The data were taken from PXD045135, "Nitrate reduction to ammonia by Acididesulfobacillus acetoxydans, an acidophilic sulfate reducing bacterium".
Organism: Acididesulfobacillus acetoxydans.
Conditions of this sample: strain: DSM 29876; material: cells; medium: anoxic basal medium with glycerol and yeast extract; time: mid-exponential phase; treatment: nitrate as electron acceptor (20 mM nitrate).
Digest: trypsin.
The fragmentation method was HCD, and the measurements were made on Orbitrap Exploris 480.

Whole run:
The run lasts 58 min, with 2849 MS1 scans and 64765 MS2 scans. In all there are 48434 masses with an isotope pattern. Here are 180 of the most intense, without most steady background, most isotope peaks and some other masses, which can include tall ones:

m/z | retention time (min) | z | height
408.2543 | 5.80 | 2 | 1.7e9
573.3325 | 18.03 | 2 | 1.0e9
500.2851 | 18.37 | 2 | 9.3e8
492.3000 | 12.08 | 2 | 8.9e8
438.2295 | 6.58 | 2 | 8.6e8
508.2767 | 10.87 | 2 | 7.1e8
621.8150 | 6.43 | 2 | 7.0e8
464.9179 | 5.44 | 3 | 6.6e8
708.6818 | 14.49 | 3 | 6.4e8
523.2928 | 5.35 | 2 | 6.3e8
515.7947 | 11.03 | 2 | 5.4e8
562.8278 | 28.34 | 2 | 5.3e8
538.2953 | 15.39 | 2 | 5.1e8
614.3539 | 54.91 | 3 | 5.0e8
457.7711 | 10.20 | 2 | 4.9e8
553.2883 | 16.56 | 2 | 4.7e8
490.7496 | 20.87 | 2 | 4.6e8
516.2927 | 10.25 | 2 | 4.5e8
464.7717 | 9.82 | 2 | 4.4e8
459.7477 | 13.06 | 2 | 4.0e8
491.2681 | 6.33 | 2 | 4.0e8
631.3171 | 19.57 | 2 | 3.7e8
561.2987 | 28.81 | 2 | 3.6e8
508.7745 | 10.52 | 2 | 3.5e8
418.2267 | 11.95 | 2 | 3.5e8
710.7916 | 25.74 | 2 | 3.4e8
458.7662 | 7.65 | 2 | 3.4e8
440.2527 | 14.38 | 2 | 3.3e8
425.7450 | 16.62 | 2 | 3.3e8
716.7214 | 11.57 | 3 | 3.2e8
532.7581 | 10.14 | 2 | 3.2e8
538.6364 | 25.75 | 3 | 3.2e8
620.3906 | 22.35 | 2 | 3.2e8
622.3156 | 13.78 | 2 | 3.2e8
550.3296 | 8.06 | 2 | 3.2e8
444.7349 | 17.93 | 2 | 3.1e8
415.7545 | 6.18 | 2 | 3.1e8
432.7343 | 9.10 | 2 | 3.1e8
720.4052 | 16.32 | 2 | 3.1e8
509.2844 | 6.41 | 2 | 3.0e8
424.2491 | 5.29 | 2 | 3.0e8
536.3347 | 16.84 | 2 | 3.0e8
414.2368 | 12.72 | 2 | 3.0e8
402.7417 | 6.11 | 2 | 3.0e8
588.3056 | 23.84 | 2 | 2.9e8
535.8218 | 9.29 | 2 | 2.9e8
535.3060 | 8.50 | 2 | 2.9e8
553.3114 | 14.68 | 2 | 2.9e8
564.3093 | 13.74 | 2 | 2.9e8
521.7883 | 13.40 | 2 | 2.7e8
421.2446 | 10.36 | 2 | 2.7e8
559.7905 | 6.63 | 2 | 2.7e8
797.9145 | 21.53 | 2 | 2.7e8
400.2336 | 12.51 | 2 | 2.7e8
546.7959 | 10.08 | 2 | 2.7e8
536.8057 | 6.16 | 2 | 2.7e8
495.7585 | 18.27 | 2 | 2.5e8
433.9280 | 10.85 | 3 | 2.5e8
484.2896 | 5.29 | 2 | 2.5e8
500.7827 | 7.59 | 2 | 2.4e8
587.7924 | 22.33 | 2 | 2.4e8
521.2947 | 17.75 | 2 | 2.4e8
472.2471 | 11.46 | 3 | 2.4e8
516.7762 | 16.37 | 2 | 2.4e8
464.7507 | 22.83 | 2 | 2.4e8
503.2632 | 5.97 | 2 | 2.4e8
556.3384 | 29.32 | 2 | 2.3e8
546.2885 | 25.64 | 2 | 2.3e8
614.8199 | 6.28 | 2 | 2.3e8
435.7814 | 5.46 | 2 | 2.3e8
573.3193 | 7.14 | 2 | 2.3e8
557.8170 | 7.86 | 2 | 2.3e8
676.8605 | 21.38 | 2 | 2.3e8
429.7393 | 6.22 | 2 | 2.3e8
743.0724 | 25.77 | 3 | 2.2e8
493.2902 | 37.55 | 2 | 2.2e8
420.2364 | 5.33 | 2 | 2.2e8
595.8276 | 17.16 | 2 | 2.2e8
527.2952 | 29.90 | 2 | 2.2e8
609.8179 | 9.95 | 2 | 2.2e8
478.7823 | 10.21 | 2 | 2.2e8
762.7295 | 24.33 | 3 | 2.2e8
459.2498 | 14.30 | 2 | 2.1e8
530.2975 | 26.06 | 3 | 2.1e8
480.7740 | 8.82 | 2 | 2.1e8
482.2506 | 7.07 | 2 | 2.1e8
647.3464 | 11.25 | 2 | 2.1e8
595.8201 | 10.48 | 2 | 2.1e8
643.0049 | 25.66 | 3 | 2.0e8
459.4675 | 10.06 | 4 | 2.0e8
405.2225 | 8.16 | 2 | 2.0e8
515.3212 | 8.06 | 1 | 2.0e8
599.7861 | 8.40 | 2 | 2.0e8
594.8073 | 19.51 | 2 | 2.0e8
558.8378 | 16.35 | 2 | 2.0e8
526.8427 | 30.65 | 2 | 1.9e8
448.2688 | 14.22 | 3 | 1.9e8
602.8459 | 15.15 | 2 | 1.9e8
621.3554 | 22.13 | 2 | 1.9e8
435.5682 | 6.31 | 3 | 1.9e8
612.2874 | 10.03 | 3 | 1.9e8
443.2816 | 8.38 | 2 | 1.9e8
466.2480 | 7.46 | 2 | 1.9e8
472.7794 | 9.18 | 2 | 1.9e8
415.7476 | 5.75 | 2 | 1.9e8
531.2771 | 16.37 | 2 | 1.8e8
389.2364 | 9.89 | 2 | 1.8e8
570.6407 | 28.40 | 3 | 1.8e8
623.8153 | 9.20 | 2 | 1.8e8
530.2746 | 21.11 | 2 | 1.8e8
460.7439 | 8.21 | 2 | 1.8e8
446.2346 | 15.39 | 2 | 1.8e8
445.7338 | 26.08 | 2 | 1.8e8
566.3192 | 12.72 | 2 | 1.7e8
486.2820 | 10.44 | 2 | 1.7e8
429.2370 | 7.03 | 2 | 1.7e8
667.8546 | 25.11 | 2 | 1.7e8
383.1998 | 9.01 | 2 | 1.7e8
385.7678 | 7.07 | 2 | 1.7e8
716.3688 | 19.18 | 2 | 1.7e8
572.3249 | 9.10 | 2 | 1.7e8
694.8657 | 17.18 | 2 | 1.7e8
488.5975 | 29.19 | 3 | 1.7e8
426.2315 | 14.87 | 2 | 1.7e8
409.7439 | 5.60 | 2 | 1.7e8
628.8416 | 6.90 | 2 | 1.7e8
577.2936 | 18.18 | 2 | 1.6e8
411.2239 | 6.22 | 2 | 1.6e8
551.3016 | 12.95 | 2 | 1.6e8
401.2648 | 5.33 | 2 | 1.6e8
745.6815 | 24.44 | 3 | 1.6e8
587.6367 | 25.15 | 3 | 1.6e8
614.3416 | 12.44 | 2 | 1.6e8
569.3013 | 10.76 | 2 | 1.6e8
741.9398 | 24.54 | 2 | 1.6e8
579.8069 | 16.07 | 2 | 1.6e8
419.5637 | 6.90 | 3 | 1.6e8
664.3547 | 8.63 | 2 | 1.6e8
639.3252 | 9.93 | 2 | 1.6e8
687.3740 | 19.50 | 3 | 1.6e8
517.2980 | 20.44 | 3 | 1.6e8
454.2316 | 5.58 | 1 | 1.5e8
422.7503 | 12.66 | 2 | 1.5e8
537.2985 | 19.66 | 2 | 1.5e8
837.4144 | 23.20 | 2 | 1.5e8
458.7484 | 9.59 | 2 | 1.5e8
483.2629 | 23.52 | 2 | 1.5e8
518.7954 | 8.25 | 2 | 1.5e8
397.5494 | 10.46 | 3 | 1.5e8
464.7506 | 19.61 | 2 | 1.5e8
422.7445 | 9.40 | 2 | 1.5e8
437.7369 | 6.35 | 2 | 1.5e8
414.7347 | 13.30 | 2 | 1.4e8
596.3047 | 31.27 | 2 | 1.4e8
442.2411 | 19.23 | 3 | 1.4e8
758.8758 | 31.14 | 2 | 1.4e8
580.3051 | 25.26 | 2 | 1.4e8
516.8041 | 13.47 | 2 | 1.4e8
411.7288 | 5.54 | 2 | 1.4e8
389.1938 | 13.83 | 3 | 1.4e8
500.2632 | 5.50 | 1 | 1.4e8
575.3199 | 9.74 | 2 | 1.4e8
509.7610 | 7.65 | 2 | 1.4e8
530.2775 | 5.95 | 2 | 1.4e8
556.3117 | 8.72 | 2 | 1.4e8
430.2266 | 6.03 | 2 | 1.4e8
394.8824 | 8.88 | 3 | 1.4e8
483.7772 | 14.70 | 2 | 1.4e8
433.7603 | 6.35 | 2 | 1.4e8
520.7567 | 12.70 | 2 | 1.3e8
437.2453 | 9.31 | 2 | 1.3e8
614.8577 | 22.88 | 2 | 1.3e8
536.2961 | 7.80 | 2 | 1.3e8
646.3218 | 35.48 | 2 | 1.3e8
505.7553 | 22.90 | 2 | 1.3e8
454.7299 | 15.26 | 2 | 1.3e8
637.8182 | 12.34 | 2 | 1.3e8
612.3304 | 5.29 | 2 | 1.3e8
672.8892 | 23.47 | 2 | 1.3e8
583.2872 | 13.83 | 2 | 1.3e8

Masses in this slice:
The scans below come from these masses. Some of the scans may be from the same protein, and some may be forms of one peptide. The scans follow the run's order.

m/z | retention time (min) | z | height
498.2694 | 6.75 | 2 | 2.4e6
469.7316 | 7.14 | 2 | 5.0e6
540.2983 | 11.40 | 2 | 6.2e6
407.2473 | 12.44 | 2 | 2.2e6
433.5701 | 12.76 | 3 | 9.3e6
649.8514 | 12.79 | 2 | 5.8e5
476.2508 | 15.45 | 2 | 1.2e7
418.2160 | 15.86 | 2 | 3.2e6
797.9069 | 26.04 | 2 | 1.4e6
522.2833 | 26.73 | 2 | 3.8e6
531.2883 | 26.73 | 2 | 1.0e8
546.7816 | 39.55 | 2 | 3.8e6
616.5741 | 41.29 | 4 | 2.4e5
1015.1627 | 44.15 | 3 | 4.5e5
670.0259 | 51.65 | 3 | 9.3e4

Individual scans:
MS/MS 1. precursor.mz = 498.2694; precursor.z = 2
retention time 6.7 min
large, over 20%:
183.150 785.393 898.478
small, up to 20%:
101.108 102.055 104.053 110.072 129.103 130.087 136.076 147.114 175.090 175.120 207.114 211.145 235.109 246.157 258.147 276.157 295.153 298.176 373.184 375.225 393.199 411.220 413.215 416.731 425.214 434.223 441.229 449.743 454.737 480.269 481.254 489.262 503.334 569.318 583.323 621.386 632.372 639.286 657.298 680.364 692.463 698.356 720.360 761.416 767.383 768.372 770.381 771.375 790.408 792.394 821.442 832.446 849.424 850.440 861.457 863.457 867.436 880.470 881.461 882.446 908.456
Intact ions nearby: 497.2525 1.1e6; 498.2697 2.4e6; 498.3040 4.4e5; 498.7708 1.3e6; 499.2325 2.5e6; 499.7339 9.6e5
Explained peaks: y6 (785.393), a2 (183.150), y7 (898.478), precursor-H2O 2+ (489.262), y1-H2O (129.103), b2 (211.145), y7 2+ (449.743), y1 (147.114), b7 (849.424), b7 2+ (425.214), y6-H2O (767.383), y6-NH3 (768.372), y2-H2O (258.147), y4 (569.318), y2 (276.157), y6 2+ (393.199), y5 (698.356), y1-NH3 (130.087), b5 (583.323), H immonium (110.072), y7-H2O (880.470), y3 (413.215), y7-NH3 (881.461), b3 (298.176), int. SER (373.184), E immonium (102.055), K immonium (101.108), y7-NH3 2+ (441.229)
Top hit: PISERHEK
Probability: 99%
Close rivals: n/a
Source protein: Threonine--tRNA ligase (thrS, A0A8S0Y1T8)

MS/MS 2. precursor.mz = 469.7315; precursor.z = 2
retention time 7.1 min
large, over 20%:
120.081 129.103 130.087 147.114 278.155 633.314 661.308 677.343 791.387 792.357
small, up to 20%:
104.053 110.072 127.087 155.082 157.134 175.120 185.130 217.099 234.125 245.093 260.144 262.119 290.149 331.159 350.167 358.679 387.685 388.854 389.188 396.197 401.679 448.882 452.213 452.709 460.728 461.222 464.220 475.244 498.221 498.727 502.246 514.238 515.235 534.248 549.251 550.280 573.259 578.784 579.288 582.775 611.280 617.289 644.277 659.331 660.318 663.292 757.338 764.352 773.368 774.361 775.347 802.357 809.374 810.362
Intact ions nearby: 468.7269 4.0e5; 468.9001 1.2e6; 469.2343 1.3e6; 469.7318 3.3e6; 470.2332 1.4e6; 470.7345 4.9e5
Explained peaks: F immonium (120.081), b6 (661.308), y1-H2O (129.103), b7 (792.357), y7 (791.387), y1 (147.114), y2 (278.155), y6 (677.343), y1-NH3 (130.087), a6 (633.314), a7 (764.352), M immonium (104.053), y7-NH3 (774.361), y7 2+ (396.197), precursor-NH3 2+ (461.222), y6-NH3 (660.318), y3-H2O (389.188), precursor-H2O 2+ (460.728), y6-H2O (659.331), b6-NH3 (644.277), b2 (262.119), b2-NH3 (245.093), b6 2+ (331.159), y4 (464.220), b4 (475.244), y2-H2O (260.144), a2 (234.125), b5-NH3 (515.235), y7-NH3 2+ (387.685)
Top hit: FNGRGEMK
Probability: 98%
Close rivals: n/a
Source protein: Dimethyl sulfoxide reductase DmsA (DEACI_1722, A0A8S0WHC7)

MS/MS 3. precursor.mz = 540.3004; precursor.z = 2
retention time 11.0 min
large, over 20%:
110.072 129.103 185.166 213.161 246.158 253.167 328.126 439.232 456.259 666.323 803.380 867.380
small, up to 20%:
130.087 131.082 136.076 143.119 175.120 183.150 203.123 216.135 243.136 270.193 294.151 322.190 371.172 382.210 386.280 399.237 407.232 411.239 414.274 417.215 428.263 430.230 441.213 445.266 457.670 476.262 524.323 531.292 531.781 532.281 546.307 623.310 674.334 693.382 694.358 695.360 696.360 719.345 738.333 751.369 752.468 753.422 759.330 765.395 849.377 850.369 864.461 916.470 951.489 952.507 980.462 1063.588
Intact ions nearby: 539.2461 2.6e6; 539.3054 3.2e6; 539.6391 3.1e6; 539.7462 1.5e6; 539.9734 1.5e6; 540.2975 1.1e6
Explained peaks: y6 (666.323), H immonium (110.072), y3 (328.126), y9 (951.489), precursor-NH3 2+ iso1 (532.281), b4 (414.274), b7 (752.468), precursor-NH3 2+ (531.781), y7 (765.395), b8 2+ (445.266), y4 (441.213), a4 (386.280), int. PQLH (476.262), b2 (216.135), y8 (864.461), precursor-H2O 2+ (531.292)
Top hit: KSVVPQLHGD
Probability: 99%
Close rivals: n/a
Source protein: Threonine--tRNA ligase (thrS, A0A8S0Y1T8)

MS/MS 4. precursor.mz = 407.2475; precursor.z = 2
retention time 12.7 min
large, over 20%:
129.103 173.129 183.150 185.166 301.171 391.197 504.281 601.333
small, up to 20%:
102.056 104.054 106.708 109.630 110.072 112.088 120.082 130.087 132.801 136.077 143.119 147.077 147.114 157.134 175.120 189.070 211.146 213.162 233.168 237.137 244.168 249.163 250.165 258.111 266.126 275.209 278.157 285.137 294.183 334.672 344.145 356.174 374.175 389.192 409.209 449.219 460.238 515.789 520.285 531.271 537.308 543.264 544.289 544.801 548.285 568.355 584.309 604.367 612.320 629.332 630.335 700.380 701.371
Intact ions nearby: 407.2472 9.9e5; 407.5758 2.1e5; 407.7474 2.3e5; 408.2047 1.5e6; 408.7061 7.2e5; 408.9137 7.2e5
Explained peaks: y5 (601.333), y5 2+ (301.171), a2 (185.166), y3 (391.197), y4 (504.281), int. LP-CO (183.150), y1 (175.120), b2 (213.162), int. LP (211.146), E immonium (102.056), y5-NH3 (584.309), R-NH3 immonium (112.088)
Top hit: VLPISER
Probability: 95%
Close rivals: n/a
Source protein: Threonine--tRNA ligase (thrS, A0A8S0Y1T8)

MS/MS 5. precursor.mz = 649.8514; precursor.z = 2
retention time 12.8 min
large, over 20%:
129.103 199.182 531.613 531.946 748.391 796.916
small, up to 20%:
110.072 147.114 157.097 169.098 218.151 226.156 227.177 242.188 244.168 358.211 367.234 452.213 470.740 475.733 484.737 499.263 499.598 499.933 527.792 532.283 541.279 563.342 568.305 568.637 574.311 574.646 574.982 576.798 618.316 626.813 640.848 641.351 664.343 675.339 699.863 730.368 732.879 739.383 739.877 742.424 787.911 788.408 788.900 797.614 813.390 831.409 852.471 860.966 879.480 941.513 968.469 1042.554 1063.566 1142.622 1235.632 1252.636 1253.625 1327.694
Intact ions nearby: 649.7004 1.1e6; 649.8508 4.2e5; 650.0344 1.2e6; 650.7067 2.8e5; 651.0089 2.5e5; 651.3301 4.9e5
Explained peaks: y1-H2O (129.103), b8 2+ (484.737), H immonium (110.072), b9 2+ (541.279), b7 (831.409), b10 2+ (576.798), b8 (968.469), y1 (147.114), b8-H2O 2+ (475.733), y2 (218.151), b6 (730.368), b7-H2O (813.390), precursor-H2O 2+ (640.848)
Top hit: RLEAEMTHLAK
Probability: 90%
Close rivals: n/a
Source protein: Threonine--tRNA ligase (thrS, A0A8S0Y1T8)
Likely co-fragmented peptide: IIKPPAGEVYHRVENPK, 3+, precursor 649.70. Ions: b2 (227.177), y2 (244.168), y3 (358.211), y6 (742.424), y7 (879.480), y8 (1042.554)

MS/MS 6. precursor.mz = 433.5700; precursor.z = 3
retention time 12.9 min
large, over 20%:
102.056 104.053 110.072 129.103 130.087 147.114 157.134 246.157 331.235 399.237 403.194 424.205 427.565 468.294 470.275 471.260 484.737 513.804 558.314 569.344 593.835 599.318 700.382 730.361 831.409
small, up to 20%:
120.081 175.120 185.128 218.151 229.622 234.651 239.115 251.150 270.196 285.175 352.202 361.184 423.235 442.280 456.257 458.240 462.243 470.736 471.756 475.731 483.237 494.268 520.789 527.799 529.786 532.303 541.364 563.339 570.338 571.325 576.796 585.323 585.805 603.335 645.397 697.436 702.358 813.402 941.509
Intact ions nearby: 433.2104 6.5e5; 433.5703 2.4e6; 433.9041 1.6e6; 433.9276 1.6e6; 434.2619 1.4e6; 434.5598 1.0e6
Same neutral mass as scan 5, in a different charge state and at about the same time. Shared peaks include scan 5's b6, b7, b8 2+, b10 2+, y1 and y2.
Explained peaks: b5 (599.318), y1-H2O (129.103), y5 (569.344), b4 (470.275), H immonium (110.072), M immonium (104.053), y1 (147.114), y1-NH3 (130.087), E immonium (102.056), b3 (399.237), b8 2+ (484.737), b7 (831.409), b6 (730.361), y6 (700.382), y4 (468.294), y3 (331.235), precursor-H2O 3+ (427.565), int. LA-CO (157.134), b8-H2O 2+ (475.731), a5 (571.325), int. HL (251.150), b7-H2O (813.402), int. THL (352.202), y4 2+ (234.651), y2 (218.151), a4 (442.280), b2 (270.196), int. TH (239.115), b10 2+ (576.796), y5 2+ (285.175), int. THLA (423.235), int. LA (185.128)
Top hit: RLEAEMTHLAK
Probability: 99%
Close rivals: n/a
Source protein: Threonine--tRNA ligase (thrS, A0A8S0Y1T8)
Likely co-fragmented peptide: IREGLKEDIVK, 3+, precursor 433.93. Ions: b4 (456.257), y5 (603.335), b6 (697.436), b8 (941.509)

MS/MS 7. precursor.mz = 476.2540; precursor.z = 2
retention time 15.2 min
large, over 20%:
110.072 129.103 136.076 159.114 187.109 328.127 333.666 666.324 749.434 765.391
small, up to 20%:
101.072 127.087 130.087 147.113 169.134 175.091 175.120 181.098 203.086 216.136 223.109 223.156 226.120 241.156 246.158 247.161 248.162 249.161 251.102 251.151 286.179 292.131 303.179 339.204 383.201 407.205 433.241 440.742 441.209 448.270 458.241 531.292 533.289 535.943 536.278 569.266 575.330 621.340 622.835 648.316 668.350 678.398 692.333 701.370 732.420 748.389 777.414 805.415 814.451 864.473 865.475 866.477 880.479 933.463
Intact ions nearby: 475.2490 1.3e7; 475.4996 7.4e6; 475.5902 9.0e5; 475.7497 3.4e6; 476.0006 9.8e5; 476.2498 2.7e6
Compared with scan 3, the neutral mass is about 128.09 Da lighter. Shared peaks include scan 3's y3, y4, y6 and y7. Shifted by that mass: scan 3's b4 to 286.179 (b3 here).
Explained peaks: y6 (666.324), b2 (187.109), a2 (159.114), y6 2+ (333.666), y3 (328.127), H immonium (110.072), y7 (765.391), y4 (441.209), int. LH (251.151), int. LH-CO (223.156), b3 (286.179), int. PQL (339.204), int. PQ (226.120), int. PQLHG (533.289), y5 (569.266), y7 2+ (383.201), y6-H2O (648.316), Q immonium (101.072)
Top hit: SVVPQLHGD
Probability: 99%
Close rivals: n/a
Source protein: Threonine--tRNA ligase (thrS, A0A8S0Y1T8)

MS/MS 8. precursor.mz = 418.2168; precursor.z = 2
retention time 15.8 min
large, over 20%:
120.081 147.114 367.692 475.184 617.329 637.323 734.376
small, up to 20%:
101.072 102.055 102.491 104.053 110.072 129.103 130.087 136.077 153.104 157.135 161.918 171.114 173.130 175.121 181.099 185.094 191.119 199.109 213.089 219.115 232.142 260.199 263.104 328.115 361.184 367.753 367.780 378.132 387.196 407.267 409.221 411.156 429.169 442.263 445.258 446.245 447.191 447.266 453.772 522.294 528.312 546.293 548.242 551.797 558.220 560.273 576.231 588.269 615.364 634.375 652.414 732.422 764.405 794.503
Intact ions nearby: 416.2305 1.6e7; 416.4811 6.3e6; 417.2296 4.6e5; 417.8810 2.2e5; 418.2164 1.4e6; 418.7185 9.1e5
Explained peaks: y6 2+ (367.692), y5 (637.323), y6 (734.376), F immonium (120.081), int. PDDF (475.184), y1 (147.114), y1-H2O (129.103), int. PDD (328.115), y1-NH3 (130.087), a2 (171.114), y4 (522.294), int. DDF (378.132), y3 (407.267), y2 (260.199), int. PDDFI (588.269), a5 (548.242), b4 (429.169), int. PD (213.089), b2 (199.109), b5-H2O (558.220), b5 (576.231), int. PD-CO (185.094), b2-H2O (181.099), int. DF (263.104), b4-H2O (411.156)
Top hit: TPDDFIK
Probability: 99%
Close rivals: n/a
Source protein: Dimethyl sulfoxide reductase DmsA (DEACI_1722, A0A8S0WHC7)

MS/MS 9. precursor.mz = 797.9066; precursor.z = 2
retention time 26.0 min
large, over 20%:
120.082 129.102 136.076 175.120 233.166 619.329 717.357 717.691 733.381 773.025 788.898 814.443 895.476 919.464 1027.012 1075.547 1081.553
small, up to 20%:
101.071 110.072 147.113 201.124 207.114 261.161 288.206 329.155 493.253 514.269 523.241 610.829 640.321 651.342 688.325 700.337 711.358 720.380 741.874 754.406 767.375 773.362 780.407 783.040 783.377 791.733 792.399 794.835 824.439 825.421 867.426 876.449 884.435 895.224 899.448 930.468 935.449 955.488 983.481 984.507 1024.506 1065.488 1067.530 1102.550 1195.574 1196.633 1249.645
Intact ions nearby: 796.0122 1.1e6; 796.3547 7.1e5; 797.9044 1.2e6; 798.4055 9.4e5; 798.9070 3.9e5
Explained peaks: precursor-H2O 2+ (788.898), F immonium (120.082), y11 2+ (619.329), y1 (175.120), y13 2+ (733.381), y10 (1081.553), y8 (895.476), b9 (955.488), b10 (1102.550), y6 (711.358), y7 (824.439), b8 (884.435), b11 (1249.645), b6 (700.337), y9 (1024.506), y5 (640.321), b8-NH3 (867.426), y3-NH3 (329.155), b4 (514.269), a2 (201.124), y4 (493.253)
Top hit: EVERGEALAFFNGR
Probability: 99%
Close rivals: n/a
Source protein: Threonine--tRNA ligase (thrS, A0A8S0Y1T8)

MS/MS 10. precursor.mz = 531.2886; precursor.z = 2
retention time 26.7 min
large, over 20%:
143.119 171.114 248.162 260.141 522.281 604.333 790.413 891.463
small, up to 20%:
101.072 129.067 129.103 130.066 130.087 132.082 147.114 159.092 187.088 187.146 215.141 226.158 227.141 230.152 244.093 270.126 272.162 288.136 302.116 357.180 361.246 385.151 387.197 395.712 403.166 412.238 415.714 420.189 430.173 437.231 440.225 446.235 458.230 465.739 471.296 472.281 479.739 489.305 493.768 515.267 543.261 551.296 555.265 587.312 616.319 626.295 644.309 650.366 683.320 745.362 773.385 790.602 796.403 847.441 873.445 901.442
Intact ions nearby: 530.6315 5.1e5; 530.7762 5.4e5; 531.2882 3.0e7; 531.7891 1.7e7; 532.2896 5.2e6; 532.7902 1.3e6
Explained peaks: a2 (143.119), y5 (604.333), y7 (891.463), y6 (790.413), b2 (171.114), precursor-H2O 2+ (522.281), y2 (248.162), int. TW-CO (260.141), y4 (489.305), y1 (147.114), int. TW (288.136), y7 2+ (446.235), W immonium (159.092), b3 (272.162), y3 (361.246), y1-H2O (129.103), int. WDQ (430.173), y6-NH3 2+ (387.197), int. DQ (244.093), y7-H2O (873.445), y1-NH3 (130.087), y4-NH3 (472.281), y7-H2O 2+ (437.231), y8-H2O 2+ (493.768), y6 2+ (395.712), b6-H2O (683.320), int. DQLT (458.230), int. DQL (357.180), y4-H2O (471.296), y2-H2O (230.152), b7-H2O (796.403), int. LT-CO (187.146), b5-H2O (555.265), int. TWD (403.166), int. TW-H2O (270.126), y6-NH3 (773.385), int. LT (215.141), y5-NH3 (587.312), int. WD (302.116), int. WDQL (543.261), int. TWD-H2O (385.151), Q immonium (101.072)
Top hit: GLTWDQLTK
Probability: 99%
Close rivals: n/a
Source protein: Dimethyl sulfoxide reductase DmsA (DEACI_1722, A0A8S0WHC7)

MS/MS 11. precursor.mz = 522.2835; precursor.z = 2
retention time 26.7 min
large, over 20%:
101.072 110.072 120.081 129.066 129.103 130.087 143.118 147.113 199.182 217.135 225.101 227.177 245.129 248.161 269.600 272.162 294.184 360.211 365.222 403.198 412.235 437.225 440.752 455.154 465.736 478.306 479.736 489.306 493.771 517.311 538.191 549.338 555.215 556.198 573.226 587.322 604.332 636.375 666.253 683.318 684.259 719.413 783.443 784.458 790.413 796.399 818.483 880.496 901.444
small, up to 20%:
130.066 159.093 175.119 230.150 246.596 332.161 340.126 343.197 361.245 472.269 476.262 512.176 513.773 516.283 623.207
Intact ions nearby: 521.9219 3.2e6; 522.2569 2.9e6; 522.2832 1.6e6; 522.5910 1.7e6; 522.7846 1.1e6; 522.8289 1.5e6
Compared with scan 10, this peptide measures about 18.01 Da lighter. Shared peaks include scan 10's y1, y2, y3, y4, y5 and y6. Moved by the same mass, divided by the ion's charge: scan 10's y7 2+ to 437.225.
Explained peaks: y5 (604.332), y1 (147.113), y1-H2O (129.103), Q immonium (101.072), y6 (790.413), y2 (248.161), y1-NH3 (130.087), b6 (683.318), a2 (143.118), y8 2+ (493.771), y4 (489.306), y7 2+ (437.225), b7 (796.399), precursor-NH3 2+ (513.773), y3 (361.245), y2-H2O (230.150), int. QLT (343.197), W immonium (159.093)
Top hit: GLT[Dehydrated]WDQLTK
Probability: 90%
Close rivals: n/a
Source protein: Dimethyl sulfoxide reductase DmsA (DEACI_1722, A0A8S0WHC7)

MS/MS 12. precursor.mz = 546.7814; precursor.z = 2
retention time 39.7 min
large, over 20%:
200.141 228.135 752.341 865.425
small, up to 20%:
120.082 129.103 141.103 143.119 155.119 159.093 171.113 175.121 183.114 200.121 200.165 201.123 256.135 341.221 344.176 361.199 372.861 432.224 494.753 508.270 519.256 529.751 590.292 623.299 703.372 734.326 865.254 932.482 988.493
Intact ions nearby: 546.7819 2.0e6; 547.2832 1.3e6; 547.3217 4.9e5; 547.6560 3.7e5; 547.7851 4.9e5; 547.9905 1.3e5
Explained peaks: y6 (865.425), a2 (200.141), y5 (752.341), b2 (228.135), y3 (508.270), y4 (623.299), y1 (175.121), y2-NH3 (344.176), b3 (341.221), y2 (361.199), y5-H2O (734.326), F immonium (120.082), W immonium (159.093)
Top hit: NILEDFWR
Probability: 99%
Close rivals: n/a
Source protein: Threonine--tRNA ligase (thrS, A0A8S0Y1T8)
Likely co-fragmented peptide: AVIPTIITQIASGAER, 3+, precursor 547.32. Ions: b2 (171.113), y4 (432.224), y5 (519.256), y6 (590.292), y9 (932.482)

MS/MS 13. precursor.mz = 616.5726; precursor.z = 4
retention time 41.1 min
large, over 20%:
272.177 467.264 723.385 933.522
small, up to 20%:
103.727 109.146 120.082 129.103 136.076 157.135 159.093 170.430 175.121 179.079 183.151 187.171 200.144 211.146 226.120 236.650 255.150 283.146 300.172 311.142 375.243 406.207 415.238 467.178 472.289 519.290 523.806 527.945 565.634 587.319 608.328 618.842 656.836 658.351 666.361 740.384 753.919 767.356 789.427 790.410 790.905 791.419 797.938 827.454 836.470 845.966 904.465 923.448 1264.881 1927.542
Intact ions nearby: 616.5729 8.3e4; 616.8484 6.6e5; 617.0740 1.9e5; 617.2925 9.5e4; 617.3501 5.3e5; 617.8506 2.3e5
Explained peaks: y4 (472.289), b14 2+ (790.905), y6 (658.351), F immonium (120.082), y4 2+ (236.650), y1 (175.121), y5 (587.319), y3 (375.243)
Top hit: TPDDFIKEVLHIGDPQADPTVR
Probability: 60%
Close rivals: n/a
Source protein: Dimethyl sulfoxide reductase DmsA (DEACI_1722, A0A8S0WHC7), if the peptide is right
Likely co-fragmented peptide: WLPLGFLSSGR, 2+, precursor 616.85. Ions: b2 (300.172), y4 (406.207), y5 (519.290), y6 (666.361), y7 (723.385), y8 (836.470), y9 (933.522)

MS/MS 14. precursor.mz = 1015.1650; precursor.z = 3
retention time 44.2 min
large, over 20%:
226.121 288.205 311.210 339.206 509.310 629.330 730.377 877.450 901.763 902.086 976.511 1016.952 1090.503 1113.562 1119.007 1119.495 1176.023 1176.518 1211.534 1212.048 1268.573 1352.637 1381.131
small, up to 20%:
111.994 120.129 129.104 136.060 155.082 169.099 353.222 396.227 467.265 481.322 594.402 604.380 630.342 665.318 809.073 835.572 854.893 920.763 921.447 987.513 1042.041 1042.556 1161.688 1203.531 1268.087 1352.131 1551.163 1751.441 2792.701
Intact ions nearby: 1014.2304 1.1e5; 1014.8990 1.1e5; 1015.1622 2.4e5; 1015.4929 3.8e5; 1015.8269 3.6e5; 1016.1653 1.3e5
Explained peaks: y2 (288.205), y7 (877.450), y5 (629.330), y19 2+ iso1 (1176.518), y20 2+ (1211.534), y8 (976.511), y18 2+ (1119.007), y6 (730.377), y19 2+ (1176.023), y23 2+ iso1 (1352.637), b6 (509.310), int. GPA (226.121), y16 2+ (1016.952), y17 2+ (1090.503), int. IGPA (339.206), y9 (1113.562), int. PA (169.099), y21 2+ (1268.087), y24 3+ (920.763), y11 2+ (665.318), int. GP (155.082), y23 2+ (1352.131), b7-H2O (604.380), int. PAIAN (467.265), int. PAIA (353.222)
Top hit: LGIGPAIANGFYYDFDSEHVFTPEDLR
Probability: 99%
Close rivals: n/a
Source protein: Threonine--tRNA ligase (thrS, A0A8S0Y1T8)

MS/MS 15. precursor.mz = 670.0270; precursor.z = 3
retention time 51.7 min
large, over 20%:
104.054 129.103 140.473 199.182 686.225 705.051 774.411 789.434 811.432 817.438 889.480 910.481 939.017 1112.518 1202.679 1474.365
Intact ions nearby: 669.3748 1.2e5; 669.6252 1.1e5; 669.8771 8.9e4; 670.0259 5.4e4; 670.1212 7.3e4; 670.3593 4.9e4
Explained peaks: y1-H2O (129.103), y16 2+ (939.017), M immonium (104.054), y7 (889.480), y13 2+ (789.434), y10 (1202.679)
Top hit: MGLEEFVSLIQEEIRSK
Probability: 90%
Close rivals: n/a
Source protein: Threonine--tRNA ligase (thrS, A0A8S0Y1T8)

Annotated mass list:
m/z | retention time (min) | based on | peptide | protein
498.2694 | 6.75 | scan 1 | PISERHEK | thrS
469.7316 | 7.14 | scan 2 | FNGRGEMK | Dimethyl sulfoxide reductase DmsA (A0A8S0WHC7)
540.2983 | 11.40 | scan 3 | KSVVPQLHGD | thrS
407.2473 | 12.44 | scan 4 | VLPISER | thrS
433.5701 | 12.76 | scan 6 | RLEAEMTHLAK | thrS
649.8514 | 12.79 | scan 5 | RLEAEMTHLAK | thrS
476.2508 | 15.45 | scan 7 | SVVPQLHGD | thrS
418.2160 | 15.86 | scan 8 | TPDDFIK | Dimethyl sulfoxide reductase DmsA (A0A8S0WHC7)
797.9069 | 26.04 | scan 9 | EVERGEALAFFNGR | thrS
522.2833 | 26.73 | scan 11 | GLT[Dehydrated]WDQLTK | Dimethyl sulfoxide reductase DmsA (A0A8S0WHC7)
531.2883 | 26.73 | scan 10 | GLTWDQLTK | Dimethyl sulfoxide reductase DmsA (A0A8S0WHC7)
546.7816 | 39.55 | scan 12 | NILEDFWR | thrS
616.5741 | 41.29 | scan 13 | TPDDFIKEVLHIGDPQADPTVR (uncertain) | Dimethyl sulfoxide reductase DmsA (A0A8S0WHC7), if the peptide is right
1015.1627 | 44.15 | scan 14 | LGIGPAIANGFYYDFDSEHVFTPEDLR | thrS
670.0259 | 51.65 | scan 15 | MGLEEFVSLIQEEIRSK | thrS

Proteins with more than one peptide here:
- Scans 1, 3, 4, 5, 6, 7, 9, 12, 14 and 15: 9 peptides of Threonine--tRNA ligase (thrS, A0A8S0Y1T8). These scans cover residues 92-129, 138-151, 274-281, 542-551 and 618-644 of its 644 residues.
- Scans 2, 8, 10 and 11: 3 peptides of Dimethyl sulfoxide reductase DmsA (DEACI_1722, A0A8S0WHC7). These scans cover residues 604-610, 626-634 and 749-756 of its 826 residues. Scan 13 may belong here too.